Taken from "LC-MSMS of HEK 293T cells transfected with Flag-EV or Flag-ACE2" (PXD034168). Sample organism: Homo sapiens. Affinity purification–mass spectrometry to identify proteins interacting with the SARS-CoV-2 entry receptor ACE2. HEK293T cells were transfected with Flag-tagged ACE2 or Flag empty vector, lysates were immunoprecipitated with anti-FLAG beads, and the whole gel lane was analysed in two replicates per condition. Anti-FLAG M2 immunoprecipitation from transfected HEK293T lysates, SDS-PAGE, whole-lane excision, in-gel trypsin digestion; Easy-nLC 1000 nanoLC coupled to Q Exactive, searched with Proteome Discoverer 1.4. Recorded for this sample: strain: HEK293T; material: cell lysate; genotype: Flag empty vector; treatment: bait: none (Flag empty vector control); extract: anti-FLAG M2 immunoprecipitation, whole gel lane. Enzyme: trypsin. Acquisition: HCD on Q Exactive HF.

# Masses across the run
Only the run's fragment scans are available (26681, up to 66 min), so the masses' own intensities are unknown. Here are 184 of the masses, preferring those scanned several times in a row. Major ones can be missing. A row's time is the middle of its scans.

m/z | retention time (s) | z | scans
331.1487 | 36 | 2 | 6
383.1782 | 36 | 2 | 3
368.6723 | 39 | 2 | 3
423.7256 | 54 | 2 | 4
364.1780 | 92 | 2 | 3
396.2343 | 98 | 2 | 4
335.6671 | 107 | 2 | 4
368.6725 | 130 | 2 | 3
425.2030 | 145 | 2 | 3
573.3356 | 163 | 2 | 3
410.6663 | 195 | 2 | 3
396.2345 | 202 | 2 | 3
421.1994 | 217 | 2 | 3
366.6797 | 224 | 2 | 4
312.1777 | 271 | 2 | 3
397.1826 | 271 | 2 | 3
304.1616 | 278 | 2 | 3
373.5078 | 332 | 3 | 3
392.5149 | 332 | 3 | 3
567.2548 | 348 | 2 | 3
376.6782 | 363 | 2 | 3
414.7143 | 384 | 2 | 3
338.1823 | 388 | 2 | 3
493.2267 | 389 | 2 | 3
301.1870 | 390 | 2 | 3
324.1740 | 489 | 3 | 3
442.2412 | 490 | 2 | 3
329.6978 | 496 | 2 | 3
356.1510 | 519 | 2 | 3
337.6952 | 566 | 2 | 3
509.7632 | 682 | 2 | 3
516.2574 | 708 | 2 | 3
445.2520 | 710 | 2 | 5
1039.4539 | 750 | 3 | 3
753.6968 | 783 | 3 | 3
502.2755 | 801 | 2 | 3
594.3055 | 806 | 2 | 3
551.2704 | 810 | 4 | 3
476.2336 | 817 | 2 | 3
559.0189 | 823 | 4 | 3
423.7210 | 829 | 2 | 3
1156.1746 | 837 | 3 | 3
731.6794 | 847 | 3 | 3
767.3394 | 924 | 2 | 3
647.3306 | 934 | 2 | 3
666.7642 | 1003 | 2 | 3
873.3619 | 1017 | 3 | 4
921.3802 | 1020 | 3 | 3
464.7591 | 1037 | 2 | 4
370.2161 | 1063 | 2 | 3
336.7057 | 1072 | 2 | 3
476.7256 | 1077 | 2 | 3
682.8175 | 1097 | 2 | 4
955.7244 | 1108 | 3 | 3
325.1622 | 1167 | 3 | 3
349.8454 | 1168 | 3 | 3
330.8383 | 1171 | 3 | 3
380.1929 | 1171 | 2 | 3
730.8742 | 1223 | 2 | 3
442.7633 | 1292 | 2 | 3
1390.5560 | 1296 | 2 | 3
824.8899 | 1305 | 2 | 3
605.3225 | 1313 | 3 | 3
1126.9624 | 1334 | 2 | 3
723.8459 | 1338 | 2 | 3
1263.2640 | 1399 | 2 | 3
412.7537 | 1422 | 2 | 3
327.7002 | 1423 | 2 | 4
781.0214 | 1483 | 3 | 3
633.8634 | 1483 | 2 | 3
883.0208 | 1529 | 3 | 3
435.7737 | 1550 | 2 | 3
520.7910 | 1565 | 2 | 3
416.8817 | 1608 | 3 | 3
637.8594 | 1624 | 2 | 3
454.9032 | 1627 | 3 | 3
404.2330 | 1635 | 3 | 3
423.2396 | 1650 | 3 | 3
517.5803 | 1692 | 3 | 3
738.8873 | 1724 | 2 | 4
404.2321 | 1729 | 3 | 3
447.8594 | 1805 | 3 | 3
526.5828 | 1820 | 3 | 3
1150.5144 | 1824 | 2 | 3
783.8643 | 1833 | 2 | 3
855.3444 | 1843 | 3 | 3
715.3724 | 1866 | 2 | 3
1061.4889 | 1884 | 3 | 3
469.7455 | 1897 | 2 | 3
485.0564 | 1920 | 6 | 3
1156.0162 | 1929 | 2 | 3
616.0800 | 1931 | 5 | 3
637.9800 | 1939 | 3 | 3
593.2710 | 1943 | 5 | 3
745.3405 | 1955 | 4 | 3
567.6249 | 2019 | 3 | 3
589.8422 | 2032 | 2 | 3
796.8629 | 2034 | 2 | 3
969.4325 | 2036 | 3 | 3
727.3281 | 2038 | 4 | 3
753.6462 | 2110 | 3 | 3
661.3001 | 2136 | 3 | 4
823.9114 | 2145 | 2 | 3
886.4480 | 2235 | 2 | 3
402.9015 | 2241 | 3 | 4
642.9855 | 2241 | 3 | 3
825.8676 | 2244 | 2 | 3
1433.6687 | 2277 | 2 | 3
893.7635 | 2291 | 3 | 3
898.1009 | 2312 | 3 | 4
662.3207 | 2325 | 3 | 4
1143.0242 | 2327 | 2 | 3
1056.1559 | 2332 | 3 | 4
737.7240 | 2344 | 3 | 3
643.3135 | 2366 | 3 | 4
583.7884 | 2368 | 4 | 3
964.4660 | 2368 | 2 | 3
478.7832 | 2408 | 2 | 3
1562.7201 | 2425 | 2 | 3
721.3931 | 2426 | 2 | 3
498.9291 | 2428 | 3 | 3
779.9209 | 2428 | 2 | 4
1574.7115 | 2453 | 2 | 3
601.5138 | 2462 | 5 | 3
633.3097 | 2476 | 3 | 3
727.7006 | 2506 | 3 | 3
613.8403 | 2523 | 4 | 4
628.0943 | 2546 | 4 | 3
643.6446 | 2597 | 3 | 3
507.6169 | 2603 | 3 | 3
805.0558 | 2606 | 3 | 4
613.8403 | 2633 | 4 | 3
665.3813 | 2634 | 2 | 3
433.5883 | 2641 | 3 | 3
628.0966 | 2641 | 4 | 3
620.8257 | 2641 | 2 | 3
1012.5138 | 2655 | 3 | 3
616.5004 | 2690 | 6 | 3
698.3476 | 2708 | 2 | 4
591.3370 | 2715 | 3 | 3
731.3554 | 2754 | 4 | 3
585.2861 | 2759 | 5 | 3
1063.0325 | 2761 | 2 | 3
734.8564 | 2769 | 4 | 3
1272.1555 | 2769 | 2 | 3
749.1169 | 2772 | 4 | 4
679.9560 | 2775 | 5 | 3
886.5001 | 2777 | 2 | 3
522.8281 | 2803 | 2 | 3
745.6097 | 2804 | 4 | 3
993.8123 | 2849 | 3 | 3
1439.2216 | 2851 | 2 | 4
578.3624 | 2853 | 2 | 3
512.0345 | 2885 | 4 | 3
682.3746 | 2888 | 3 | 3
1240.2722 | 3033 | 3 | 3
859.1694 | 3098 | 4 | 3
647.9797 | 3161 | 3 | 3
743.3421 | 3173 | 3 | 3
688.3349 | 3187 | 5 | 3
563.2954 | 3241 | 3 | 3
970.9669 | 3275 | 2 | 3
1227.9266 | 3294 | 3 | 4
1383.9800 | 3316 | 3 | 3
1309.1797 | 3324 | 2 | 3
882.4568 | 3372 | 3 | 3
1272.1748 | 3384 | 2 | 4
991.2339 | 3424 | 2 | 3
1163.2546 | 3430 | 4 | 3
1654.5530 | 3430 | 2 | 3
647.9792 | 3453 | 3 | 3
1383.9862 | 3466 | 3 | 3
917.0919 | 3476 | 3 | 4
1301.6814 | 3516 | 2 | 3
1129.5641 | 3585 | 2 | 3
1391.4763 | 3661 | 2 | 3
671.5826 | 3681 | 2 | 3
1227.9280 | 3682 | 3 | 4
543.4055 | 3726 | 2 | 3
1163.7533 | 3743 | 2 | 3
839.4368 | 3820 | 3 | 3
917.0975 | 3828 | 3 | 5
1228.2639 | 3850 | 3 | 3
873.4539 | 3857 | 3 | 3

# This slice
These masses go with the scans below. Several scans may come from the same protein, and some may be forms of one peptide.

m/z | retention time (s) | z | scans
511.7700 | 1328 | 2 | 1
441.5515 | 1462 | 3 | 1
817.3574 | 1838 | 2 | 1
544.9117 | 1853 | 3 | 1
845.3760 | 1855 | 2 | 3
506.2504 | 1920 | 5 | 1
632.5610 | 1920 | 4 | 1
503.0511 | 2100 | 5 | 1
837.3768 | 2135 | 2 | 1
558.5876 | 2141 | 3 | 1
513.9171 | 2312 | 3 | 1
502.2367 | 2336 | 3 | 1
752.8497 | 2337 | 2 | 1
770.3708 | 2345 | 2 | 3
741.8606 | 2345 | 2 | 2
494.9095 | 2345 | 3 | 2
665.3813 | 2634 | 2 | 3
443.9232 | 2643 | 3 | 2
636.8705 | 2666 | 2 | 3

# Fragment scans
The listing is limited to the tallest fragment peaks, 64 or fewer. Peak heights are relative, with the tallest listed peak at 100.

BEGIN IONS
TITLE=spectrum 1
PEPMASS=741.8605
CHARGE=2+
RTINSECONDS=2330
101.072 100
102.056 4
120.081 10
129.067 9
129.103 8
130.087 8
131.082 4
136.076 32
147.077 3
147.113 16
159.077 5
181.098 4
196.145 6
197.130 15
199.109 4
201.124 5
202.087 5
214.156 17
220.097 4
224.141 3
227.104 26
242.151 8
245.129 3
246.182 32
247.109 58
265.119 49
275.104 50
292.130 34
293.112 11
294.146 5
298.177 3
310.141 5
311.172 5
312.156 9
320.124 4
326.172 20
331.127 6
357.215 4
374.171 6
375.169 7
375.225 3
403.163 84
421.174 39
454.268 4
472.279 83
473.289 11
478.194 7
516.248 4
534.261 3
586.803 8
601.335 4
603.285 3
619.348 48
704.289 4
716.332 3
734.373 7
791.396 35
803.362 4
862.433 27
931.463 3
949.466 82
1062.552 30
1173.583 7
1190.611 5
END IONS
Fragment ions: [(147.113, "y1"), (246.182, "y2"), (375.225, "y3"), (472.279, "y4"), (619.348, "y5"), (734.373, "y6"), (791.396, "y7"), (862.433, "y8"), (949.466, "y9"), (1062.552, "y10"), (1190.611, "y11"), (293.112, "b2"), (421.174, "b3"), (534.261, "b4"), (129.103, "y1-H2O"), (130.087, "y1-NH3"), (357.215, "y3-H2O"), (454.268, "y4-H2O"), (601.335, "y5-H2O"), (931.463, "y9-H2O"), (1173.583, "y11-NH3"), (586.803, "y11-H2O²⁺"), (275.104, "b2-H2O"), (403.163, "b3-H2O"), (516.248, "b4-H2O"), (603.285, "b5-H2O"), (102.056, "a1"), (265.119, "a2"), (129.067, "internal AG"), (131.082, "internal SA-CO"), (159.077, "internal SA"), (199.109, "internal PE-CO"), (201.124, "internal IS"), (214.156, "internal QI-CO"), (227.104, "internal PE"), (242.151, "internal QI"), (245.129, "internal FP"), (292.130, "internal YQ"), (320.124, "internal GDF"), (326.172, "internal PEV"), (331.127, "internal SAGD"), (374.171, "internal FPE"), (101.072, "Q immonium"), (120.081, "F immonium"), (136.076, "Y immonium")]
Rank 1: EYQISAGDFPEVK, very strong, 99%
Protein: EH domain-containing protein 4 (EHD4, Q9H223)

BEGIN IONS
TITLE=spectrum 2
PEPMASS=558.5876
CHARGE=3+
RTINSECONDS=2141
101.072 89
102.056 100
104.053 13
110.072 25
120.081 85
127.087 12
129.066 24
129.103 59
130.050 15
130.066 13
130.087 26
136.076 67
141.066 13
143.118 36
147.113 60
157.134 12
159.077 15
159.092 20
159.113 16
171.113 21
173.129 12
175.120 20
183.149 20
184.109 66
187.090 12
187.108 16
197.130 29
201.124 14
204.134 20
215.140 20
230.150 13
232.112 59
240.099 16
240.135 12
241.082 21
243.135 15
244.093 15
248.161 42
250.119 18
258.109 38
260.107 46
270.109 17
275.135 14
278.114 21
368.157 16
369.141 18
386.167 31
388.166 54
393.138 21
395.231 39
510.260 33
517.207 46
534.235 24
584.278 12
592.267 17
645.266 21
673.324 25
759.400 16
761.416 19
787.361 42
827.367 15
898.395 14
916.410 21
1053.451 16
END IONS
Fragment ions: [(147.113, "y1"), (248.161, "y2"), (395.231, "y3"), (510.260, "y4"), (673.324, "y5"), (787.361, "y6"), (916.410, "y7"), (129.066, "b1"), (260.107, "b2"), (388.166, "b3"), (517.207, "b4"), (645.266, "b5"), (129.103, "y1-H2O"), (130.087, "y1-NH3"), (230.150, "y2-H2O"), (898.395, "y7-H2O"), (101.072, "a1"), (232.112, "a2"), (215.140, "internal LE-CO"), (240.099, "internal QE-H2O"), (243.135, "internal LE"), (244.093, "internal EN"), (250.119, "internal NY-CO"), (258.109, "internal QE"), (278.114, "internal NY"), (368.157, "internal QEQ-H2O"), (386.167, "internal QEQ"), (393.138, "internal NYD"), (102.056, "E immonium"), (104.053, "M immonium"), (120.081, "F immonium"), (136.076, "Y immonium")]
Rank 1: [Carbamidomethyl]-AMQEQLENYDFTK, strong, 90%
Protein: EH domain-containing protein 4 (EHD4, Q9H223)

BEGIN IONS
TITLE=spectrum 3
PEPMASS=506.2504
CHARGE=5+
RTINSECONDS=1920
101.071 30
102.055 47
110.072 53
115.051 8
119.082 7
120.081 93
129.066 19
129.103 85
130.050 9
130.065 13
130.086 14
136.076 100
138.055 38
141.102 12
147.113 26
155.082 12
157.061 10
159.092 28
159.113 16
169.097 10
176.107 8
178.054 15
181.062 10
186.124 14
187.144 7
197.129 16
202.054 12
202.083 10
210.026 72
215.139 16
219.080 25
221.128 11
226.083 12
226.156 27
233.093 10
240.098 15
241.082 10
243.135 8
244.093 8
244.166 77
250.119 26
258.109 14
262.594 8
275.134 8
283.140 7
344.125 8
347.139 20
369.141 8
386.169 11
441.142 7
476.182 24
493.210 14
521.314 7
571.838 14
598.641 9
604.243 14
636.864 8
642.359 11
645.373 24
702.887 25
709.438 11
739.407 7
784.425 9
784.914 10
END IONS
Fragment ions: [(147.113, "y1"), (244.166, "y2"), (709.438, "y6"), (521.314, "y8²⁺"), (571.838, "y9²⁺"), (645.373, "y10²⁺"), (702.887, "y11²⁺"), (784.425, "y12²⁺"), (219.080, "b2"), (347.139, "b3"), (476.182, "b4"), (604.243, "b5"), (129.103, "y1-H2O"), (130.086, "y1-NH3"), (226.156, "y2-H2O"), (636.864, "y10-NH3²⁺"), (155.082, "b2-CH4SO"), (283.140, "b3-CH4SO"), (215.139, "internal LE-CO"), (226.083, "internal EN-H2O"), (240.098, "internal QE-H2O"), (243.135, "internal LE"), (244.093, "internal EN"), (258.109, "internal QE"), (386.169, "internal QEQ"), (101.071, "Q immonium"), (102.055, "E immonium"), (110.072, "H immonium"), (120.081, "F immonium"), (136.076, "Y immonium")]
Rank 1: AM[Oxidation]QEQLENYDFTK[Carbamidomethyl]FHSLKPK, weak, 60% / AM[Oxidation]QEQLENYDFTKFH[Carbamidomethyl]SLKPK, very weak, 5% / something unlisted, very weak, 35%
Protein: EH domain-containing protein 4 (EHD4, Q9H223), if the peptide is right

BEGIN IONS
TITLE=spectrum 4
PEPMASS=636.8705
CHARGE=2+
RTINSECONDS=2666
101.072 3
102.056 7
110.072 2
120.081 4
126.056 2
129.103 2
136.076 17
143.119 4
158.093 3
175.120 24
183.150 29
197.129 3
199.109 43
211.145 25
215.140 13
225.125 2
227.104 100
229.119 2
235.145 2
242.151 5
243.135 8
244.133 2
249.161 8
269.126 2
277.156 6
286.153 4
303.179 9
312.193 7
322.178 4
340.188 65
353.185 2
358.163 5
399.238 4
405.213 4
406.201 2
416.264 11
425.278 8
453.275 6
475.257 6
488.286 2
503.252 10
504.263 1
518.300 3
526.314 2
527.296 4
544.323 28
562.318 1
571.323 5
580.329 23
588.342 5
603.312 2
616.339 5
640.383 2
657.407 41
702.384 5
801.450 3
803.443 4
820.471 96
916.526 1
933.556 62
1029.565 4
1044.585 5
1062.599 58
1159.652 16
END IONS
Fragment ions: [(175.120, "y1"), (303.179, "y2"), (416.264, "y3"), (544.323, "y4"), (657.407, "y5"), (820.471, "y6"), (933.556, "y7"), (1062.599, "y8"), (1159.652, "y9"), (580.329, "y9²⁺"), (211.145, "b2"), (340.188, "b3"), (453.275, "b4"), (616.339, "b5"), (158.093, "y1-NH3"), (286.153, "y2-NH3"), (399.238, "y3-NH3"), (526.314, "y4-H2O"), (527.296, "y4-NH3"), (640.383, "y5-NH3"), (803.443, "y6-NH3"), (916.526, "y7-NH3"), (1044.585, "y8-H2O"), (571.323, "y9-H2O²⁺"), (322.178, "b3-H2O"), (183.150, "a2"), (312.193, "a3"), (425.278, "a4"), (588.342, "a5"), (199.109, "internal PE-CO"), (215.140, "internal EI-CO"), (225.125, "internal EI-H2O"), (227.104, "internal PE"), (242.151, "internal IQ"), (243.135, "internal EI"), (249.161, "internal IY-CO"), (277.156, "internal IY"), (405.213, "internal YIQ"), (406.201, "internal EIY"), (503.252, "internal PEIY"), (518.300, "internal IYIQ"), (101.072, "Q immonium"), (102.056, "E immonium"), (136.076, "Y immonium")]
Rank 1: LPEIYIQLQR, very strong, 99%
Protein: EH domain-containing protein 4 (EHD4, Q9H223)

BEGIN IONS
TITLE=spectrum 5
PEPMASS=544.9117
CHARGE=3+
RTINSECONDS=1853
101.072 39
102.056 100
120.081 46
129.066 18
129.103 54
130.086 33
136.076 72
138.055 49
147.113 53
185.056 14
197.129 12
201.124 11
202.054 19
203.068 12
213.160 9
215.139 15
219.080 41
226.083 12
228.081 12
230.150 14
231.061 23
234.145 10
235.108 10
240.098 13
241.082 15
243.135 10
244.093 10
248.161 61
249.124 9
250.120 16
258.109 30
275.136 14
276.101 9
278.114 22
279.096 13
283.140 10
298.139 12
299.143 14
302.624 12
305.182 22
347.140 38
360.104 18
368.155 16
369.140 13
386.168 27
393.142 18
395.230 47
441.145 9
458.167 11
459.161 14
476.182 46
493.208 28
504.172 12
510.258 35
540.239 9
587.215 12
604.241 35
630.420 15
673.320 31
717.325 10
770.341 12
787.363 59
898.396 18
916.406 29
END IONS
Compared with scan 2, the neutral mass is about 41.03 Da lighter. Recurring here: scan 2's y1, y2, y3, y4, y5, y6 and y7. Moved by the same mass: scan 2's b2 to 219.080, b3 to 347.140, b4 to 476.182, b5 to 604.241.
Fragment ions: [(147.113, "y1"), (248.161, "y2"), (395.230, "y3"), (510.258, "y4"), (673.320, "y5"), (787.363, "y6"), (916.406, "y7"), (219.080, "b2"), (347.140, "b3"), (476.182, "b4"), (604.241, "b5"), (717.325, "b6"), (129.103, "y1-H2O"), (130.086, "y1-NH3"), (230.150, "y2-H2O"), (770.341, "y6-NH3"), (898.396, "y7-H2O"), (283.140, "b3-CH4SO"), (458.167, "b4-H2O"), (540.239, "b5-CH4SO"), (587.215, "b5-NH3"), (215.139, "internal LE-CO"), (226.083, "internal EN-H2O"), (240.098, "internal QE-H2O"), (243.135, "internal LE"), (244.093, "internal EN"), (249.124, "internal FT"), (250.120, "internal NY-CO"), (258.109, "internal QE"), (276.101, "internal M[Oxidation]Q"), (278.114, "internal NY"), (279.096, "internal YD"), (368.155, "internal QEQ-H2O"), (386.168, "internal QEQ"), (393.142, "internal NYD"), (101.072, "Q immonium"), (102.056, "E immonium"), (120.081, "F immonium"), (136.076, "Y immonium")]
Rank 1: AM[Oxidation]QEQLENYDFTK, very strong, 99%
Protein: EH domain-containing protein 4 (EHD4, Q9H223)

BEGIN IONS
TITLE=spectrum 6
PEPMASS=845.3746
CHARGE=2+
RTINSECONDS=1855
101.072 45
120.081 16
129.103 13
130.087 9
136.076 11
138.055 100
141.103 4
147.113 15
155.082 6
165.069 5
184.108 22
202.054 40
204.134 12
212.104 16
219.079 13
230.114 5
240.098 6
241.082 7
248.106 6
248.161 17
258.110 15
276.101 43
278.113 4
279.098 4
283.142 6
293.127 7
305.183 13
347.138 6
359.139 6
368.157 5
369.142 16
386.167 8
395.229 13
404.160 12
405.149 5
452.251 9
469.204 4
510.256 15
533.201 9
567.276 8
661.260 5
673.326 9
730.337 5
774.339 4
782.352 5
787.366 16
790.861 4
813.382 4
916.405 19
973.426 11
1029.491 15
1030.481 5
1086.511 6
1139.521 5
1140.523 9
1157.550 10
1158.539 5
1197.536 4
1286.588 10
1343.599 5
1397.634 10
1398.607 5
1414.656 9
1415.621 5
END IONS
Compared with scan 5, this peptide measures about 57.02 Da heavier. Recurring here: that scan's y1, y2, y3, y4, y5, y6 and y7. Shifted by that mass: that scan's b2 to 276.101, b3 to 404.160, b4 to 533.201, b5 to 661.260, b6 to 774.339.
Fragment ions: [(147.113, "y1"), (248.161, "y2"), (395.229, "y3"), (510.256, "y4"), (673.326, "y5"), (787.366, "y6"), (916.405, "y7"), (1029.491, "y8"), (1157.550, "y9"), (1286.588, "y10"), (1414.656, "y11"), (276.101, "b2"), (404.160, "b3"), (533.201, "b4"), (661.260, "b5"), (774.339, "b6"), (129.103, "y1-H2O"), (130.087, "y1-NH3"), (1140.523, "y9-NH3"), (1397.634, "y11-NH3"), (212.104, "b2-CH4SO"), (469.204, "b4-CH4SO"), (101.072, "a1"), (248.106, "a2"), (230.114, "internal QE-CO"), (240.098, "internal QE-H2O"), (258.110, "internal QE"), (278.113, "internal NY"), (279.098, "internal YD"), (368.157, "internal QEQ-H2O"), (386.167, "internal QEQ"), (120.081, "F immonium"), (136.076, "Y immonium")]
Rank 1: [Carbamidomethyl]-AM[Oxidation]QEQLENYDFTK, strong, 85% / something unlisted, very weak, 15%
Protein: EH domain-containing protein 4 (EHD4, Q9H223)

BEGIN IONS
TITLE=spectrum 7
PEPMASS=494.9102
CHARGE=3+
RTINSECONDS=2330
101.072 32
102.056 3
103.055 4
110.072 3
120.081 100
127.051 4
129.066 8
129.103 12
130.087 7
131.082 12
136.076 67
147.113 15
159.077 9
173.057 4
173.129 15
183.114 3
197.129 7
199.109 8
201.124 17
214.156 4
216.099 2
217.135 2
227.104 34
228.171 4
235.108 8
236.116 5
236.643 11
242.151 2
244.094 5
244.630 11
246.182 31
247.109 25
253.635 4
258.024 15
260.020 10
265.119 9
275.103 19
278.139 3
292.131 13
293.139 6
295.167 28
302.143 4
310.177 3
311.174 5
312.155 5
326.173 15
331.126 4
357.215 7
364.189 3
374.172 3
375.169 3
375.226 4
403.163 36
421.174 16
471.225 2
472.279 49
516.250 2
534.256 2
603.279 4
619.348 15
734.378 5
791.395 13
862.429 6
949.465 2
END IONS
Same neutral mass as scan 1, at another charge and at about the same time. Shared peaks include that scan's y2, y3, y4, y5, y6, y7, y8 and y9.
Fragment ions: [(147.113, "y1"), (246.182, "y2"), (375.226, "y3"), (472.279, "y4"), (236.643, "y4²⁺"), (619.348, "y5"), (310.177, "y5²⁺"), (734.378, "y6"), (791.395, "y7"), (862.429, "y8"), (949.465, "y9"), (421.174, "b3"), (534.256, "b4"), (129.103, "y1-H2O"), (130.087, "y1-NH3"), (228.171, "y2-H2O"), (357.215, "y3-H2O"), (275.103, "b2-H2O"), (403.163, "b3-H2O"), (516.250, "b4-H2O"), (603.279, "b5-H2O"), (102.056, "a1"), (265.119, "a2"), (129.066, "internal AG"), (131.082, "internal SA-CO"), (159.077, "internal SA"), (173.057, "internal GD"), (173.129, "internal IS-CO"), (183.114, "internal IS-H2O"), (199.109, "internal PE-CO"), (201.124, "internal IS"), (214.156, "internal QI-CO"), (216.099, "internal SAG"), (227.104, "internal PE"), (242.151, "internal QI"), (244.094, "internal AGD"), (292.131, "internal YQ"), (326.173, "internal PEV"), (331.126, "internal SAGD"), (374.172, "internal FPE"), (101.072, "Q immonium"), (120.081, "F immonium"), (136.076, "Y immonium")]
Rank 1: EYQISAGDFPEVK, very strong, 99%
Protein: EH domain-containing protein 4 (EHD4, Q9H223)

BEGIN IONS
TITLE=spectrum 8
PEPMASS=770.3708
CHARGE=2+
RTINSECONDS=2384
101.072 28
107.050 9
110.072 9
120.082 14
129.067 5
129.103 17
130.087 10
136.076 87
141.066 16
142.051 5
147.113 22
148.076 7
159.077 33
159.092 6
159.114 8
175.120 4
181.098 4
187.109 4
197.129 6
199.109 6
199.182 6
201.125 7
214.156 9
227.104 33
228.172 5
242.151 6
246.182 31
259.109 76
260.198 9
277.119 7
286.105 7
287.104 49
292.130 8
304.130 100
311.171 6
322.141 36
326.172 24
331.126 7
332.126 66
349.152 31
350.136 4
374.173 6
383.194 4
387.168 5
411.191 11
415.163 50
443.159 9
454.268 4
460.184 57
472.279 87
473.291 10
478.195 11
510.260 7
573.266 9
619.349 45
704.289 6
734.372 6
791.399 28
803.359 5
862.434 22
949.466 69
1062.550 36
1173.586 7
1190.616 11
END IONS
Compared with scan 7, the neutral mass is about 57.02 Da heavier. The peaks in common include scan 7's y1, y2, y4, y5, y6, y7, y8 and y9. Moved by the same mass: scan 7's b3 to 478.195.
Fragment ions: [(147.113, "y1"), (246.182, "y2"), (472.279, "y4"), (619.349, "y5"), (734.372, "y6"), (791.399, "y7"), (862.434, "y8"), (949.466, "y9"), (1062.550, "y10"), (1190.616, "y11"), (350.136, "b2"), (478.195, "b3"), (129.103, "y1-H2O"), (130.087, "y1-NH3"), (228.172, "y2-H2O"), (454.268, "y4-H2O"), (1173.586, "y11-NH3"), (332.126, "b2-H2O"), (460.184, "b3-H2O"), (573.266, "b4-H2O"), (159.077, "a1"), (322.141, "a2"), (129.067, "internal AG"), (199.109, "internal PE-CO"), (201.125, "internal IS"), (214.156, "internal QI-CO"), (227.104, "internal PE"), (242.151, "internal QI"), (292.130, "internal YQ"), (326.172, "internal PEV"), (331.126, "internal SAGD"), (374.173, "internal FPE"), (101.072, "Q immonium"), (120.082, "F immonium"), (136.076, "Y immonium")]
Rank 1: E[Carbamidomethyl]YQISAGDFPEVK, weak, 55% / [Carbamidomethyl]-EYQISAGDFPEVK, very weak, 10% / something unlisted, very weak, 35%
Protein: EH domain-containing protein 4 (EHD4, Q9H223), if the peptide is right

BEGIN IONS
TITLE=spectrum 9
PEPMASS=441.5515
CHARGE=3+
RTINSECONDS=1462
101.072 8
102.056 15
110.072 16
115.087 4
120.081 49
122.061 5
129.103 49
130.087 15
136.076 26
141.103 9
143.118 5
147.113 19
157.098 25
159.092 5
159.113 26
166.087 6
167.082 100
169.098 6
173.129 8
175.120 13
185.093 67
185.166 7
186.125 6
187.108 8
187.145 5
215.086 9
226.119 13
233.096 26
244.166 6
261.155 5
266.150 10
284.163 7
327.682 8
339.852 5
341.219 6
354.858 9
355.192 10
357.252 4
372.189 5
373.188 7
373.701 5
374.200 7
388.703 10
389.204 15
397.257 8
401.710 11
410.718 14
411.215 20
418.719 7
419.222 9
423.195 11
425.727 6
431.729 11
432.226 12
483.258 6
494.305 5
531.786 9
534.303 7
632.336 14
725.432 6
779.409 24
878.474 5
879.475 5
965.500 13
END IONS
Fragment ions: [(147.113, "y1"), (261.155, "y2"), (632.336, "y5"), (779.409, "y6"), (878.474, "y7"), (965.500, "y8"), (483.258, "y8²⁺"), (531.786, "y9²⁺"), (354.858, "y9³⁺"), (129.103, "y1-H2O"), (130.087, "y1-NH3"), (372.189, "y3-H2O"), (102.056, "a1"), (233.096, "a2"), (266.150, "internal PSV-H2O"), (284.163, "internal PSV"), (120.081, "F immonium"), (355.192, "y9³⁺+i"), (879.475, "y7+i")]
Rank 1: EMPSVFGK[Carbamidomethyl]ENK, moderate, 70% / something unlisted, very weak, 30%
Protein: EH domain-containing protein 4 (EHD4, Q9H223) (or a close relative), if the peptide is right

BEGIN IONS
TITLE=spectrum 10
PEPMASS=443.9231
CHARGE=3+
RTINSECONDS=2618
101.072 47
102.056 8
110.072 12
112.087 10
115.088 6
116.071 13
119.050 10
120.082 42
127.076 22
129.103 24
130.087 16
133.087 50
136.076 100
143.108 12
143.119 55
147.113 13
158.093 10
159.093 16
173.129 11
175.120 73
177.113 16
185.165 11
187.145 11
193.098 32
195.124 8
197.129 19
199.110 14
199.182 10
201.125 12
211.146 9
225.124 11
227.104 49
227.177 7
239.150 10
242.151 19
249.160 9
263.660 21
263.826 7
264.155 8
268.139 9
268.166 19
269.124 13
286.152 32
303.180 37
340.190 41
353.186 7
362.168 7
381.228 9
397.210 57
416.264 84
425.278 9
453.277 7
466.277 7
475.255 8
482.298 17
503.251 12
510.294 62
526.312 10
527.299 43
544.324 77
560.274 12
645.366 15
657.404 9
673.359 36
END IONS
Compared with scan 4, the neutral mass is about 57.02 Da heavier. Recurring here: scan 4's y1, y2, y3, y4 and y5. Shifted by that mass: scan 4's b2 to 268.166, b3 to 397.210, b4 to 510.294, b5 to 673.359.
Fragment ions: [(175.120, "y1"), (303.180, "y2"), (416.264, "y3"), (544.324, "y4"), (657.404, "y5"), (268.166, "b2"), (397.210, "b3"), (510.294, "b4"), (673.359, "b5"), (158.093, "y1-NH3"), (286.152, "y2-NH3"), (526.312, "y4-H2O"), (527.299, "y4-NH3"), (264.155, "y4-NH3²⁺"), (143.119, "a1"), (482.298, "a4"), (645.366, "a5"), (199.110, "internal PE-CO"), (227.104, "internal PE"), (242.151, "internal IQ"), (340.190, "internal PEI"), (503.251, "internal PEIY"), (101.072, "Q immonium"), (102.056, "E immonium"), (112.087, "R-NH3 immonium"), (136.076, "Y immonium")]
Rank 1: [Carbamidomethyl]-LPEIYIQLQR, moderate, 70% / something unlisted, very weak, 30%
Protein: EH domain-containing protein 4 (EHD4, Q9H223), if the peptide is right

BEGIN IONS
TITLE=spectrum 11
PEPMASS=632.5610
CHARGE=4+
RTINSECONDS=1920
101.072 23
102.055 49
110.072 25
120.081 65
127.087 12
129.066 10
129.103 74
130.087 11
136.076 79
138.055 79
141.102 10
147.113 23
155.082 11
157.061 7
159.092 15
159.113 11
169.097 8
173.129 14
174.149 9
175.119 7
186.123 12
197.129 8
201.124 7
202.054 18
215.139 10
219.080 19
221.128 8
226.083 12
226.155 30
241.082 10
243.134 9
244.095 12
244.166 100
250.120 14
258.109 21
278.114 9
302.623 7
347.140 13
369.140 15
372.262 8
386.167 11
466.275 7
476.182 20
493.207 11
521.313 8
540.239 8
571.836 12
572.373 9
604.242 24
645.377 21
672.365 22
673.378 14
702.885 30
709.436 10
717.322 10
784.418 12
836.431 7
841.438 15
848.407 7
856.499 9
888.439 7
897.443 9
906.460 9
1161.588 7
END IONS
Compared with scan 5, this peptide measures about 894.50 Da heavier. Recurring here: scan 5's b2, b3, b4, b5, b6 and y1.
Fragment ions: [(147.113, "y1"), (244.166, "y2"), (372.262, "y3"), (572.373, "y5"), (709.436, "y6"), (856.499, "y7"), (521.313, "y8²⁺"), (571.836, "y9²⁺"), (645.377, "y10²⁺"), (702.885, "y11²⁺"), (784.418, "y12²⁺"), (841.438, "y13²⁺"), (219.080, "b2"), (347.140, "b3"), (476.182, "b4"), (604.242, "b5"), (717.322, "b6"), (129.103, "y1-H2O"), (130.087, "y1-NH3"), (226.155, "y2-H2O"), (897.443, "y14-NH3²⁺"), (155.082, "b2-CH4SO"), (540.239, "b5-CH4SO"), (173.129, "internal SL-CO"), (201.124, "internal SL"), (215.139, "internal LE-CO"), (226.083, "internal EN-H2O"), (243.134, "internal LE"), (244.095, "internal EN"), (250.120, "internal NY-CO"), (258.109, "internal QE"), (278.114, "internal NY"), (386.167, "internal QEQ"), (466.275, "internal HSLK"), (101.072, "Q immonium"), (102.055, "E immonium"), (110.072, "H immonium"), (120.081, "F immonium"), (136.076, "Y immonium")]
Rank 1: AM[Oxidation]QEQLENYDFTK[Carbamidomethyl]FHSLKPK, strong, 90%
Protein: EH domain-containing protein 4 (EHD4, Q9H223)

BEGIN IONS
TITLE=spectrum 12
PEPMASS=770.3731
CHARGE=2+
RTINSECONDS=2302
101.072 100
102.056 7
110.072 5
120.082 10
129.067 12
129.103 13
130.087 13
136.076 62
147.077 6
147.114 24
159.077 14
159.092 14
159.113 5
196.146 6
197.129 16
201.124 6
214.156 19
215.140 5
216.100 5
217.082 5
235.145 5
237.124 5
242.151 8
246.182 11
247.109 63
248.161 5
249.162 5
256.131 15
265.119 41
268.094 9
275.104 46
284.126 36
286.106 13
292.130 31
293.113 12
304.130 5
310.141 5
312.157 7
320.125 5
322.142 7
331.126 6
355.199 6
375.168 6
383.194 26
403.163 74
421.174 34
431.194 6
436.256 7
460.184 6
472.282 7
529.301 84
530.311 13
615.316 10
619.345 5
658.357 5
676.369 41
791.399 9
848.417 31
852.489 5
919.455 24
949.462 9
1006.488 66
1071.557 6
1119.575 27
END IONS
Compared with scan 7, the neutral mass is about 57.02 Da heavier. Shared peaks include that scan's b3, y1 and y2. Shifted by that mass: that scan's y4 to 529.301, y5 to 676.369, y6 to 791.399, y7 to 848.417, y8 to 919.455.
Fragment ions: [(147.114, "y1"), (246.182, "y2"), (529.301, "y4"), (676.369, "y5"), (791.399, "y6"), (848.417, "y7"), (919.455, "y8"), (1006.488, "y9"), (1119.575, "y10"), (293.113, "b2"), (421.174, "b3"), (129.103, "y1-H2O"), (130.087, "y1-NH3"), (658.357, "y5-H2O"), (615.316, "y11-H2O²⁺"), (275.104, "b2-H2O"), (403.163, "b3-H2O"), (102.056, "a1"), (265.119, "a2"), (129.067, "internal AG"), (159.077, "internal SA"), (201.124, "internal IS"), (214.156, "internal QI-CO"), (216.100, "internal SAG"), (242.151, "internal QI"), (256.131, "internal PE[Carbamidomethyl]-CO"), (284.126, "internal PE[Carbamidomethyl]"), (292.130, "internal YQ"), (320.125, "internal GDF"), (331.126, "internal SAGD"), (383.194, "internal PE[Carbamidomethyl]V"), (431.194, "internal FPE[Carbamidomethyl]"), (101.072, "Q immonium"), (120.082, "F immonium"), (136.076, "Y immonium")]
Rank 1: EYQISAGDFPE[Carbamidomethyl]VK, moderate, 75% / something unlisted, very weak, 25%
Protein: EH domain-containing protein 4 (EHD4, Q9H223), if the peptide is right

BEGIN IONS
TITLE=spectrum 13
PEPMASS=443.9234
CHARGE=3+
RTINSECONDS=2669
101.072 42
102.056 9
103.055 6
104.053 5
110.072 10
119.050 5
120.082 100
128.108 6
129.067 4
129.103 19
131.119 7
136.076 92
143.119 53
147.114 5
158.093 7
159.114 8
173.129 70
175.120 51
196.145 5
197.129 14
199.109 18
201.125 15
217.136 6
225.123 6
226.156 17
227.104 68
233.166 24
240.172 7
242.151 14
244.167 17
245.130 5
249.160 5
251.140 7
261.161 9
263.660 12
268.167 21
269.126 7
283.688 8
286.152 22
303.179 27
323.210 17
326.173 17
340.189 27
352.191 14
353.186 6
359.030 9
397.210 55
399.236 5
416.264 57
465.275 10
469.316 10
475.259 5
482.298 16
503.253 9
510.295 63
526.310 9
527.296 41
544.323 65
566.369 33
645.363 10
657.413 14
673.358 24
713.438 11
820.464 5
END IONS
Relative to scan 4, this peptide measures about 57.02 Da heavier. Recurring here: that scan's y1, y2, y3, y4, y5 and y6. Moved by the same mass: that scan's b2 to 268.167, b3 to 397.210, b4 to 510.295, b5 to 673.358.
Fragment ions: [(175.120, "y1"), (303.179, "y2"), (416.264, "y3"), (544.323, "y4"), (657.413, "y5"), (820.464, "y6"), (268.167, "b2"), (397.210, "b3"), (510.295, "b4"), (673.358, "b5"), (158.093, "y1-NH3"), (286.152, "y2-NH3"), (399.236, "y3-NH3"), (526.310, "y4-H2O"), (527.296, "y4-NH3"), (143.119, "a1"), (240.172, "a2"), (482.298, "a4"), (645.363, "a5"), (199.109, "internal PE-CO"), (227.104, "internal PE"), (242.151, "internal IQ"), (340.189, "internal PEI"), (503.253, "internal PEIY"), (101.072, "Q immonium"), (102.056, "E immonium"), (136.076, "Y immonium")]
Rank 1: [Carbamidomethyl]-LPEIYIQLQR, moderate, 70% / something unlisted, very weak, 30%
Protein: EH domain-containing protein 4 (EHD4, Q9H223), if the peptide is right

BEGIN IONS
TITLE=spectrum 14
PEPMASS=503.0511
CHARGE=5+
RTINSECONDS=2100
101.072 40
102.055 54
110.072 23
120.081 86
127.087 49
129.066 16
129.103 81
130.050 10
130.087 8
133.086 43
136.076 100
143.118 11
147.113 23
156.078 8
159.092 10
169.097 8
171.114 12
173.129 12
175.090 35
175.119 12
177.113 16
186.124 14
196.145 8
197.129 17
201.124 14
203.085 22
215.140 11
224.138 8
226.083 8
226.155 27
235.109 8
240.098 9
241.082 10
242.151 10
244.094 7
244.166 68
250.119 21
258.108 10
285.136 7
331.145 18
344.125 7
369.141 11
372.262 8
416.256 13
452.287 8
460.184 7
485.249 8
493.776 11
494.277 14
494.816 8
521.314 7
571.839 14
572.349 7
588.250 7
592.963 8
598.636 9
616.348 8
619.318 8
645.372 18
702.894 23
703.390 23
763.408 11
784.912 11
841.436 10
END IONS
Fragment ions: [(147.113, "y1"), (244.166, "y2"), (372.262, "y3"), (521.314, "y8²⁺"), (571.839, "y9²⁺"), (645.372, "y10²⁺"), (702.894, "y11²⁺"), (841.436, "y13²⁺"), (203.085, "b2"), (331.145, "b3"), (460.184, "b4"), (588.250, "b5"), (129.103, "y1-H2O"), (130.087, "y1-NH3"), (226.155, "y2-H2O"), (175.090, "a2"), (101.072, "Q immonium"), (102.055, "E immonium"), (110.072, "H immonium"), (120.081, "F immonium"), (136.076, "Y immonium"), (703.390, "y11²⁺+i")]
Rank 1: AMQEQLENYDFTKFH[Carbamidomethyl]SLKPK, weak, 45% / AMQEQLENYDFTK[Carbamidomethyl]FHSLKPK, very weak, 25% / something unlisted, very weak, 30%
Protein: EH domain-containing protein 4 (EHD4, Q9H223), if the peptide is right

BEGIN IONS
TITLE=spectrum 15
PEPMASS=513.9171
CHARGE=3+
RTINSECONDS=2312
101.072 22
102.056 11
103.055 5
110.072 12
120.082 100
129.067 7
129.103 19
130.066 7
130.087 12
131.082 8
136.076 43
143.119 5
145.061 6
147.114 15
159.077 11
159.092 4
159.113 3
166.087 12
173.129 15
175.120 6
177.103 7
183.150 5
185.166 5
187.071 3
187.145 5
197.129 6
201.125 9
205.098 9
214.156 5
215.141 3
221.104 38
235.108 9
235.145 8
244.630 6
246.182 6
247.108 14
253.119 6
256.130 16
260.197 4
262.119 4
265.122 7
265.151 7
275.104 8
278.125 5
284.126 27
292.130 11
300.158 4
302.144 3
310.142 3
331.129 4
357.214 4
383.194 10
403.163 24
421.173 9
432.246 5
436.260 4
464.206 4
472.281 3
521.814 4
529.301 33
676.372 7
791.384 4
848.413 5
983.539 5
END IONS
Relative to scan 7, the neutral mass is about 57.02 Da heavier. Shared peaks include scan 7's b3, y1 and y2. Shifted by that mass, divided by the ion's charge: scan 7's y3 to 432.246, y4 to 529.301, y4²⁺ to 265.151, y5 to 676.372, y6 to 791.384.
Fragment ions: [(147.114, "y1"), (246.182, "y2"), (432.246, "y3"), (529.301, "y4"), (265.151, "y4²⁺"), (676.372, "y5"), (791.384, "y6"), (848.413, "y7"), (421.173, "b3"), (129.103, "y1-H2O"), (130.087, "y1-NH3"), (275.104, "b2-H2O"), (403.163, "b3-H2O"), (102.056, "a1"), (265.122, "a2"), (129.067, "internal AG"), (131.082, "internal SA-CO"), (159.077, "internal SA"), (173.129, "internal IS-CO"), (201.125, "internal IS"), (256.130, "internal PE[Carbamidomethyl]-CO"), (284.126, "internal PE[Carbamidomethyl]"), (292.130, "internal YQ"), (383.194, "internal PE[Carbamidomethyl]V"), (101.072, "Q immonium"), (120.082, "F immonium"), (136.076, "Y immonium")]
Rank 1: EYQISAGDFPE[Carbamidomethyl]VK, strong, 90%
Protein: EH domain-containing protein 4 (EHD4, Q9H223)

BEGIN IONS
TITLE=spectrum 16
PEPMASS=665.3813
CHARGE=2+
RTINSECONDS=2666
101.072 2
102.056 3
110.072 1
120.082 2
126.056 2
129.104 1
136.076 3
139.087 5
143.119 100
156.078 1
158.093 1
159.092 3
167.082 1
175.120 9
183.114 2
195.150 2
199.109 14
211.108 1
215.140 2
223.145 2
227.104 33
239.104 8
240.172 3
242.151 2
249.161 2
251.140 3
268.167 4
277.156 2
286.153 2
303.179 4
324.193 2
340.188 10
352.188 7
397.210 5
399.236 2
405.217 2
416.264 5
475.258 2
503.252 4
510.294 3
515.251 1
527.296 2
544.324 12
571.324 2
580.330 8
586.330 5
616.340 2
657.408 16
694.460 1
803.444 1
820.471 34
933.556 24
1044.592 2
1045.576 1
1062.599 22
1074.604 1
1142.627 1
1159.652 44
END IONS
Against scan 4, the neutral mass is about 57.02 Da heavier. Recurring here: scan 4's y3, y4, y5, y6, y7, y8, y9 and y9²⁺. Moved by the same mass: that scan's b2 to 268.167, b3 to 397.210, b4 to 510.294.
Fragment ions: [(175.120, "y1"), (303.179, "y2"), (416.264, "y3"), (544.324, "y4"), (657.408, "y5"), (820.471, "y6"), (933.556, "y7"), (1062.599, "y8"), (1159.652, "y9"), (580.330, "y9²⁺"), (268.167, "b2"), (397.210, "b3"), (510.294, "b4"), (158.093, "y1-NH3"), (286.153, "y2-NH3"), (399.236, "y3-NH3"), (527.296, "y4-NH3"), (803.444, "y6-NH3"), (1044.592, "y8-H2O"), (1045.576, "y8-NH3"), (1142.627, "y9-NH3"), (571.324, "y9-H2O²⁺"), (143.119, "a1"), (240.172, "a2"), (199.109, "internal PE-CO"), (227.104, "internal PE"), (242.151, "internal IQ"), (249.161, "internal IY-CO"), (277.156, "internal IY"), (340.188, "internal PEI"), (405.217, "internal YIQ"), (503.252, "internal PEIY"), (616.340, "internal PEIYI"), (101.072, "Q immonium"), (102.056, "E immonium"), (136.076, "Y immonium")]
Rank 1: [Carbamidomethyl]-LPEIYIQLQR, strong, 85% / something unlisted, very weak, 15%
Protein: EH domain-containing protein 4 (EHD4, Q9H223)

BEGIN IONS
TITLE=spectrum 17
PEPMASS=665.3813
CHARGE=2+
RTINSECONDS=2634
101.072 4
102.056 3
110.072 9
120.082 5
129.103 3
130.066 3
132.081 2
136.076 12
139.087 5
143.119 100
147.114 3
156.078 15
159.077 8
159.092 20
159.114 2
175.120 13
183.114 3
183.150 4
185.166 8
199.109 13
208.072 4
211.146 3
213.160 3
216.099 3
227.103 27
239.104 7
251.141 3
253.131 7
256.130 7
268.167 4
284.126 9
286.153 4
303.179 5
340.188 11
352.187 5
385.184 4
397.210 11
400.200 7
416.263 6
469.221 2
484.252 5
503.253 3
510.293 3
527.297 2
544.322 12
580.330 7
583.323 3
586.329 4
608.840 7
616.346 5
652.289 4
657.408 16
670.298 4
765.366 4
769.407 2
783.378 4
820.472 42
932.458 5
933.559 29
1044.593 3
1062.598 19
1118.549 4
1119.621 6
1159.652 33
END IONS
Same precursor as scan 16. The peaks in common include that scan's y3, y4, y5, y6, y7, y8, y9 and y9²⁺.
Fragment ions: [(175.120, "y1"), (303.179, "y2"), (416.263, "y3"), (544.322, "y4"), (657.408, "y5"), (820.472, "y6"), (933.559, "y7"), (1062.598, "y8"), (1159.652, "y9"), (580.330, "y9²⁺"), (268.167, "b2"), (397.210, "b3"), (510.293, "b4"), (286.153, "y2-NH3"), (527.297, "y4-NH3"), (1044.593, "y8-H2O"), (143.119, "a1"), (199.109, "internal PE-CO"), (227.103, "internal PE"), (340.188, "internal PEI"), (503.253, "internal PEIY"), (101.072, "Q immonium"), (102.056, "E immonium"), (136.076, "Y immonium")]
Rank 1: [Carbamidomethyl]-LPEIYIQLQR, strong, 85% / something unlisted, very weak, 15%
Protein: EH domain-containing protein 4 (EHD4, Q9H223)

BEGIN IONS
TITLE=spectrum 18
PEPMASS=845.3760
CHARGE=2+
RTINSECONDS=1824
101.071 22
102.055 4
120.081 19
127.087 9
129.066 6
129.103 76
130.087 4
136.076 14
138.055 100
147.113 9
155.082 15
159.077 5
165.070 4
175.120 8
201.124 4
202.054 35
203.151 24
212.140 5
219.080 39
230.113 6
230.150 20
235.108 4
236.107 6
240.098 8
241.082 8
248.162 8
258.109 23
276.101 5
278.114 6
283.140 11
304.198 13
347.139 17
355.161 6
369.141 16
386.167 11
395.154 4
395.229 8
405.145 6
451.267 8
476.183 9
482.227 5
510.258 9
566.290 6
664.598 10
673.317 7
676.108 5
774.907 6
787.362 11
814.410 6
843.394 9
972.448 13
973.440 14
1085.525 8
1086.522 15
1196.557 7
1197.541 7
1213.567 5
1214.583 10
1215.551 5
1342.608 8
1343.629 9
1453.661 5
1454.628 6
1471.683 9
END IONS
The same precursor as scan 6. A modification may sit on another residue here, which would move the fragments between the two sites. The peaks in common include that scan's y1, y2, y3, y4, y5 and y6.
Fragment ions: [(147.113, "y1"), (248.162, "y2"), (395.229, "y3"), (510.258, "y4"), (673.317, "y5"), (787.362, "y6"), (973.440, "y7"), (1086.522, "y8"), (1214.583, "y9"), (1343.629, "y10"), (1471.683, "y11"), (219.080, "b2"), (347.139, "b3"), (476.183, "b4"), (129.103, "y1-H2O"), (130.087, "y1-NH3"), (230.150, "y2-H2O"), (1196.557, "y9-H2O"), (1197.541, "y9-NH3"), (1453.661, "y11-H2O"), (1454.628, "y11-NH3"), (155.082, "b2-CH4SO"), (283.140, "b3-CH4SO"), (386.167, "internal QEQ"), (405.145, "internal M[Oxidation]QE"), (101.071, "Q immonium"), (102.055, "E immonium"), (120.081, "F immonium"), (136.076, "Y immonium")]
Rank 1: AM[Oxidation]QEQLE[Carbamidomethyl]NYDFTK, strong, 90%
Protein: EH domain-containing protein 4 (EHD4, Q9H223)

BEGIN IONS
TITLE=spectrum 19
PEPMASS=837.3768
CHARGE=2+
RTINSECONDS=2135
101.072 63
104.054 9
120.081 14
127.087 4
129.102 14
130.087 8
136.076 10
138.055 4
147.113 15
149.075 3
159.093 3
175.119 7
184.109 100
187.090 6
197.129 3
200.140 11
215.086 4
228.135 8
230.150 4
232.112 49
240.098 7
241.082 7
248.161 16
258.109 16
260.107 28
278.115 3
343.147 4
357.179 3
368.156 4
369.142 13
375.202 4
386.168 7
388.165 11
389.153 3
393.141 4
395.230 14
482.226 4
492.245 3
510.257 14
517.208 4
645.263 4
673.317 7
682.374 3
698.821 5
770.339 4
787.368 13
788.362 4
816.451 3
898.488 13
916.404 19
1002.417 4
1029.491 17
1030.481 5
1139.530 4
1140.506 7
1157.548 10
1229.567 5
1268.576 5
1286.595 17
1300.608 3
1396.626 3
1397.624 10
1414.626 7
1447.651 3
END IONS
The same neutral mass as scan 2, at another charge and at about the same time. The peaks in common include that scan's b5, y1, y2, y3, y4, y5, y6 and y7.
Fragment ions: [(147.113, "y1"), (248.161, "y2"), (395.230, "y3"), (510.257, "y4"), (673.317, "y5"), (787.368, "y6"), (916.404, "y7"), (1029.491, "y8"), (1157.548, "y9"), (1286.595, "y10"), (260.107, "b2"), (388.165, "b3"), (517.208, "b4"), (645.263, "b5"), (129.102, "y1-H2O"), (130.087, "y1-NH3"), (230.150, "y2-H2O"), (492.245, "y4-H2O"), (770.339, "y6-NH3"), (1139.530, "y9-H2O"), (1268.576, "y10-H2O"), (1397.624, "y11-NH3"), (698.821, "y11-H2O²⁺"), (101.072, "a1"), (232.112, "a2"), (240.098, "internal QE-H2O"), (258.109, "internal QE"), (278.115, "internal NY"), (357.179, "internal LEN"), (368.156, "internal QEQ-H2O"), (386.168, "internal QEQ"), (393.141, "internal NYD"), (104.054, "M immonium"), (120.081, "F immonium"), (136.076, "Y immonium")]
Rank 1: [Carbamidomethyl]-AMQEQLENYDFTK, moderate, 65% / AM[Carbamidomethyl]QEQLENYDFTK, very weak, 5% / something unlisted, very weak, 30%
Protein: EH domain-containing protein 4 (EHD4, Q9H223), if the peptide is right

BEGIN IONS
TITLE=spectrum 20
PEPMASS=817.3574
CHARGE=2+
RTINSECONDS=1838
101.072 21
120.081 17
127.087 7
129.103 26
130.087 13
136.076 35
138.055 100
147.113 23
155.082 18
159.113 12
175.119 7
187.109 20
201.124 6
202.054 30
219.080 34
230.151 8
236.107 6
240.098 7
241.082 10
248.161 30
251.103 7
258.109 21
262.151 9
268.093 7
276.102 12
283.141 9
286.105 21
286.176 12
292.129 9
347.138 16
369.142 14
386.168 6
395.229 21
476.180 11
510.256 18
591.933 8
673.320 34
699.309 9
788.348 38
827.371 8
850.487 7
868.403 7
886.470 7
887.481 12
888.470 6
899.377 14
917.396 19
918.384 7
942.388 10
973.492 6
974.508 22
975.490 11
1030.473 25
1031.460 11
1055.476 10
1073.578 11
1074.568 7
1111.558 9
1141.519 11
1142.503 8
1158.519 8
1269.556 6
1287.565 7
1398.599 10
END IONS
Relative to scan 5, this peptide measures about 0.99 Da heavier. Shared peaks include that scan's b2, b3, b4, y1, y2, y3, y4 and y5. Shifted by that mass: that scan's y6 to 788.348, y7 to 917.396.
Fragment ions: [(147.113, "y1"), (248.161, "y2"), (395.229, "y3"), (510.256, "y4"), (673.320, "y5"), (788.348, "y6"), (917.396, "y7"), (1030.473, "y8"), (1287.565, "y10"), (219.080, "b2"), (347.138, "b3"), (476.180, "b4"), (129.103, "y1-H2O"), (130.087, "y1-NH3"), (230.151, "y2-H2O"), (386.168, "y6-NH3²⁺"), (899.377, "y7-H2O"), (1269.556, "y10-H2O"), (1398.599, "y11-NH3"), (155.082, "b2-CH4SO"), (283.141, "b3-CH4SO"), (699.309, "b6-H2O"), (240.098, "internal QE-H2O"), (258.109, "internal QE"), (276.102, "internal M[Oxidation]Q"), (101.072, "Q immonium"), (120.081, "F immonium"), (136.076, "Y immonium")]
Rank 1: AM[Oxidation]QEQLEN[Deamidated]YDFTK, very strong, 99%
Protein: EH domain-containing protein 4 (EHD4, Q9H223)

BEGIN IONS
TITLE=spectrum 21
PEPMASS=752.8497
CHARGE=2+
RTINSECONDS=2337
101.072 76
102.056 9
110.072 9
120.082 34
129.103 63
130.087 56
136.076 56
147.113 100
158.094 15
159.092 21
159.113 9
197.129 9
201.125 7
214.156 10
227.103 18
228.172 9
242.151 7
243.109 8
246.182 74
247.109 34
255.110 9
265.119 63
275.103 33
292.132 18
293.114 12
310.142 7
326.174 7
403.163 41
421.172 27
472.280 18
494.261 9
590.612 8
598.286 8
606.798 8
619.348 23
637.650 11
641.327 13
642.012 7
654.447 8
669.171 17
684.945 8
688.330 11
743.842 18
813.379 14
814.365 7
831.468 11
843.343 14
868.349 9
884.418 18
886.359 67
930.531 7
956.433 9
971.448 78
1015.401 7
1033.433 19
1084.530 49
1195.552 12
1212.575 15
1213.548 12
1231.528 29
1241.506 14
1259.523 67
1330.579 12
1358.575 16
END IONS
Relative to scan 7, this peptide measures about 21.98 Da heavier. Recurring here: that scan's b3, y1, y2, y4 and y5. Moved by the same mass: scan 7's y7 to 813.379, y8 to 884.418, y9 to 971.448.
Fragment ions: [(147.113, "y1"), (246.182, "y2"), (472.280, "y4"), (619.348, "y5"), (813.379, "y7"), (884.418, "y8"), (971.448, "y9"), (1084.530, "y10"), (1212.575, "y11"), (606.798, "y11²⁺"), (688.330, "y12²⁺"), (293.114, "b2"), (421.172, "b3"), (886.359, "b8"), (1033.433, "b9"), (1259.523, "b11"), (1358.575, "b12"), (129.103, "y1-H2O"), (130.087, "y1-NH3"), (228.172, "y2-H2O"), (1195.552, "y11-NH3"), (598.286, "y11-NH3²⁺"), (275.103, "b2-H2O"), (403.163, "b3-H2O"), (868.349, "b8-H2O"), (1015.401, "b9-H2O"), (1241.506, "b11-H2O"), (102.056, "a1"), (265.119, "a2"), (1231.528, "a11"), (743.842, "prec-H2O²⁺"), (201.125, "internal IS"), (214.156, "internal QI-CO"), (227.103, "internal PE"), (242.151, "internal QI"), (292.132, "internal YQ"), (326.174, "internal PEV"), (101.072, "Q immonium"), (120.082, "F immonium"), (136.076, "Y immonium")]
Rank 1: EYQISAGDFPEVK plus a sodium ion in place of a proton (+21.982 Da), site not determined, strong, 90%
Protein: EH domain-containing protein 4 (EHD4, Q9H223)

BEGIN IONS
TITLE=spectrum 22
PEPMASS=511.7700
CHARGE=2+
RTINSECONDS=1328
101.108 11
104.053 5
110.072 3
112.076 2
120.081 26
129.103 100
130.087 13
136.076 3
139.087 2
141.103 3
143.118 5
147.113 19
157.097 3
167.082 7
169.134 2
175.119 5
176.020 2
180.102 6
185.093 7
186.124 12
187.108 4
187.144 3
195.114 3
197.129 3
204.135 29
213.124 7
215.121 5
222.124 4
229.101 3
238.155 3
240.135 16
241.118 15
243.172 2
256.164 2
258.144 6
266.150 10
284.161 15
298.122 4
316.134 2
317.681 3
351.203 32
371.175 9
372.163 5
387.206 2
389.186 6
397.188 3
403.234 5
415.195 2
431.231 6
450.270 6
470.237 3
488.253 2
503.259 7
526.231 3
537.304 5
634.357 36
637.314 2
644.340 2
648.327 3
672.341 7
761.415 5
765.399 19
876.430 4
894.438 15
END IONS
Fragment ions: [(147.113, "y1"), (204.135, "y2"), (351.203, "y3"), (450.270, "y4"), (537.304, "y5"), (634.357, "y6"), (317.681, "y6²⁺"), (765.399, "y7"), (894.438, "y8"), (258.144, "b2"), (389.186, "b3"), (672.341, "b6"), (876.430, "b8"), (129.103, "y1-H2O"), (130.087, "y1-NH3"), (186.124, "y2-H2O"), (187.108, "y2-NH3"), (240.135, "b2-H2O"), (241.118, "b2-NH3"), (371.175, "b3-H2O"), (372.163, "b3-NH3"), (101.108, "a1"), (644.340, "a6"), (503.259, "prec-NH3²⁺"), (157.097, "internal PS-CO"), (167.082, "internal PS-H2O"), (185.093, "internal PS"), (229.101, "internal MP"), (266.150, "internal PSV-H2O"), (284.161, "internal PSV"), (298.122, "internal MPS-H2O"), (316.134, "internal MPS"), (431.231, "internal PSVF"), (488.253, "internal PSVFG"), (104.053, "M immonium"), (120.081, "F immonium")]
Rank 1: KEMPSVFGK, very strong, 99%
Protein: EH domain-containing protein 4 (EHD4, Q9H223) (or a close relative)

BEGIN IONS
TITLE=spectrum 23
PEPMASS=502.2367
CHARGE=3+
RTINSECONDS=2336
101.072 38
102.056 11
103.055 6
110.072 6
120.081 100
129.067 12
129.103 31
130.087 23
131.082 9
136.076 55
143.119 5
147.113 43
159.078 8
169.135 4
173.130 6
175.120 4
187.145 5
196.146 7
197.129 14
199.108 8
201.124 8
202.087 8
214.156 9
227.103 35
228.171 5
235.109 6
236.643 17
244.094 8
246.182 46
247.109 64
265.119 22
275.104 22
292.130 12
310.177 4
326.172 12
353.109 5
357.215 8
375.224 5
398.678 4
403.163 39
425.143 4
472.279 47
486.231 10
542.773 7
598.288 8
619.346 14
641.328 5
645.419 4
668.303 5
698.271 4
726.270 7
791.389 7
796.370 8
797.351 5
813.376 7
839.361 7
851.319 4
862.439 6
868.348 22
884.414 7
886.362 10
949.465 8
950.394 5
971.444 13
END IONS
The same neutral mass as scan 21, at another charge and at about the same time. The peaks in common include that scan's b8, y1, y2, y4, y5, y7, y8 and y9.
Fragment ions: [(147.113, "y1"), (246.182, "y2"), (375.224, "y3"), (472.279, "y4"), (236.643, "y4²⁺"), (619.346, "y5"), (310.177, "y5²⁺"), (813.376, "y7"), (884.414, "y8"), (971.444, "y9"), (486.231, "y9²⁺"), (542.773, "y10²⁺"), (886.362, "b8"), (129.103, "y1-H2O"), (130.087, "y1-NH3"), (228.171, "y2-H2O"), (357.215, "y3-H2O"), (398.678, "y7-NH3²⁺"), (598.288, "y11-NH3²⁺"), (275.104, "b2-H2O"), (403.163, "b3-H2O"), (868.348, "b8-H2O"), (102.056, "a1"), (265.119, "a2"), (129.067, "internal AG"), (131.082, "internal SA-CO"), (159.078, "internal SA"), (173.130, "internal IS-CO"), (199.108, "internal PE-CO"), (201.124, "internal IS"), (227.103, "internal PE"), (292.130, "internal YQ"), (326.172, "internal PEV"), (353.109, "internal SAGD[Cation:Na]"), (101.072, "Q immonium"), (120.081, "F immonium"), (136.076, "Y immonium")]
Rank 1: EYQISAGDFPEVK + a sodium ion in place of a proton (+21.982 Da) (site open), strong, 90%
Protein: EH domain-containing protein 4 (EHD4, Q9H223)

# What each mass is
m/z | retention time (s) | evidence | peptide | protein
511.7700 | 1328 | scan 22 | KEMPSVFGK | EHD4 (or a close relative)
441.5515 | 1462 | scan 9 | EMPSVFGK[Carbamidomethyl]ENK (uncertain) | EHD4 (or a close relative), if the peptide is right
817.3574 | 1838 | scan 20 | AM[Oxidation]QEQLEN[Deamidated]YDFTK | EHD4
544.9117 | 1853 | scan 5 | AM[Oxidation]QEQLENYDFTK | EHD4
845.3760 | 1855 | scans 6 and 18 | AM[Oxidation]QEQLE[Carbamidomethyl]NYDFTK | EHD4
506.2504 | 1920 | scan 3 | AM[Oxidation]QEQLENYDFTK[Carbamidomethyl]FHSLKPK (uncertain) | EHD4, if the peptide is right
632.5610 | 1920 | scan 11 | AM[Oxidation]QEQLENYDFTK[Carbamidomethyl]FHSLKPK | EHD4
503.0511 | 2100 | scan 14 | AMQEQLENYDFTKFH[Carbamidomethyl]SLKPK (only a guess) | EHD4, if the peptide is right
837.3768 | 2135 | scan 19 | [Carbamidomethyl]-AMQEQLENYDFTK (uncertain) | EHD4, if the peptide is right
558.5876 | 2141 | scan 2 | [Carbamidomethyl]-AMQEQLENYDFTK | EHD4
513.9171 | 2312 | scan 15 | EYQISAGDFPE[Carbamidomethyl]VK | EHD4
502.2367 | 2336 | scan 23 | EYQISAGDFPEVK, carrying a sodium ion in place of a proton (+21.982 Da) at an undetermined site | EHD4
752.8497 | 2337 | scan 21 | EYQISAGDFPEVK + a sodium ion in place of a proton (+21.982 Da) (site open) | EHD4
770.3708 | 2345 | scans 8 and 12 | EYQISAGDFPE[Carbamidomethyl]VK (uncertain) | EHD4, if the peptide is right
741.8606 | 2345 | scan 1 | EYQISAGDFPEVK | EHD4
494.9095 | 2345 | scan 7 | EYQISAGDFPEVK | EHD4
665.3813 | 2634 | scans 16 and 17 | [Carbamidomethyl]-LPEIYIQLQR | EHD4
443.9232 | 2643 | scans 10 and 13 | [Carbamidomethyl]-LPEIYIQLQR (uncertain) | EHD4, if the peptide is right
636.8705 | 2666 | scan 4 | LPEIYIQLQR | EHD4

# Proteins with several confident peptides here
- Scans 1, 2, 4, 5, 6, 7, 11, 15, 16, 17, 18, 20, 21, 22 and 23: 5 peptides of EH domain-containing protein 4 (EHD4, Q9H223). These scans cover residues 319-327 and 338-380 of its 541 residues. 1 of the peptides could also come from a close relative. Scans 3, 8, 9, 10, 12, 13, 14 and 19 may belong here too.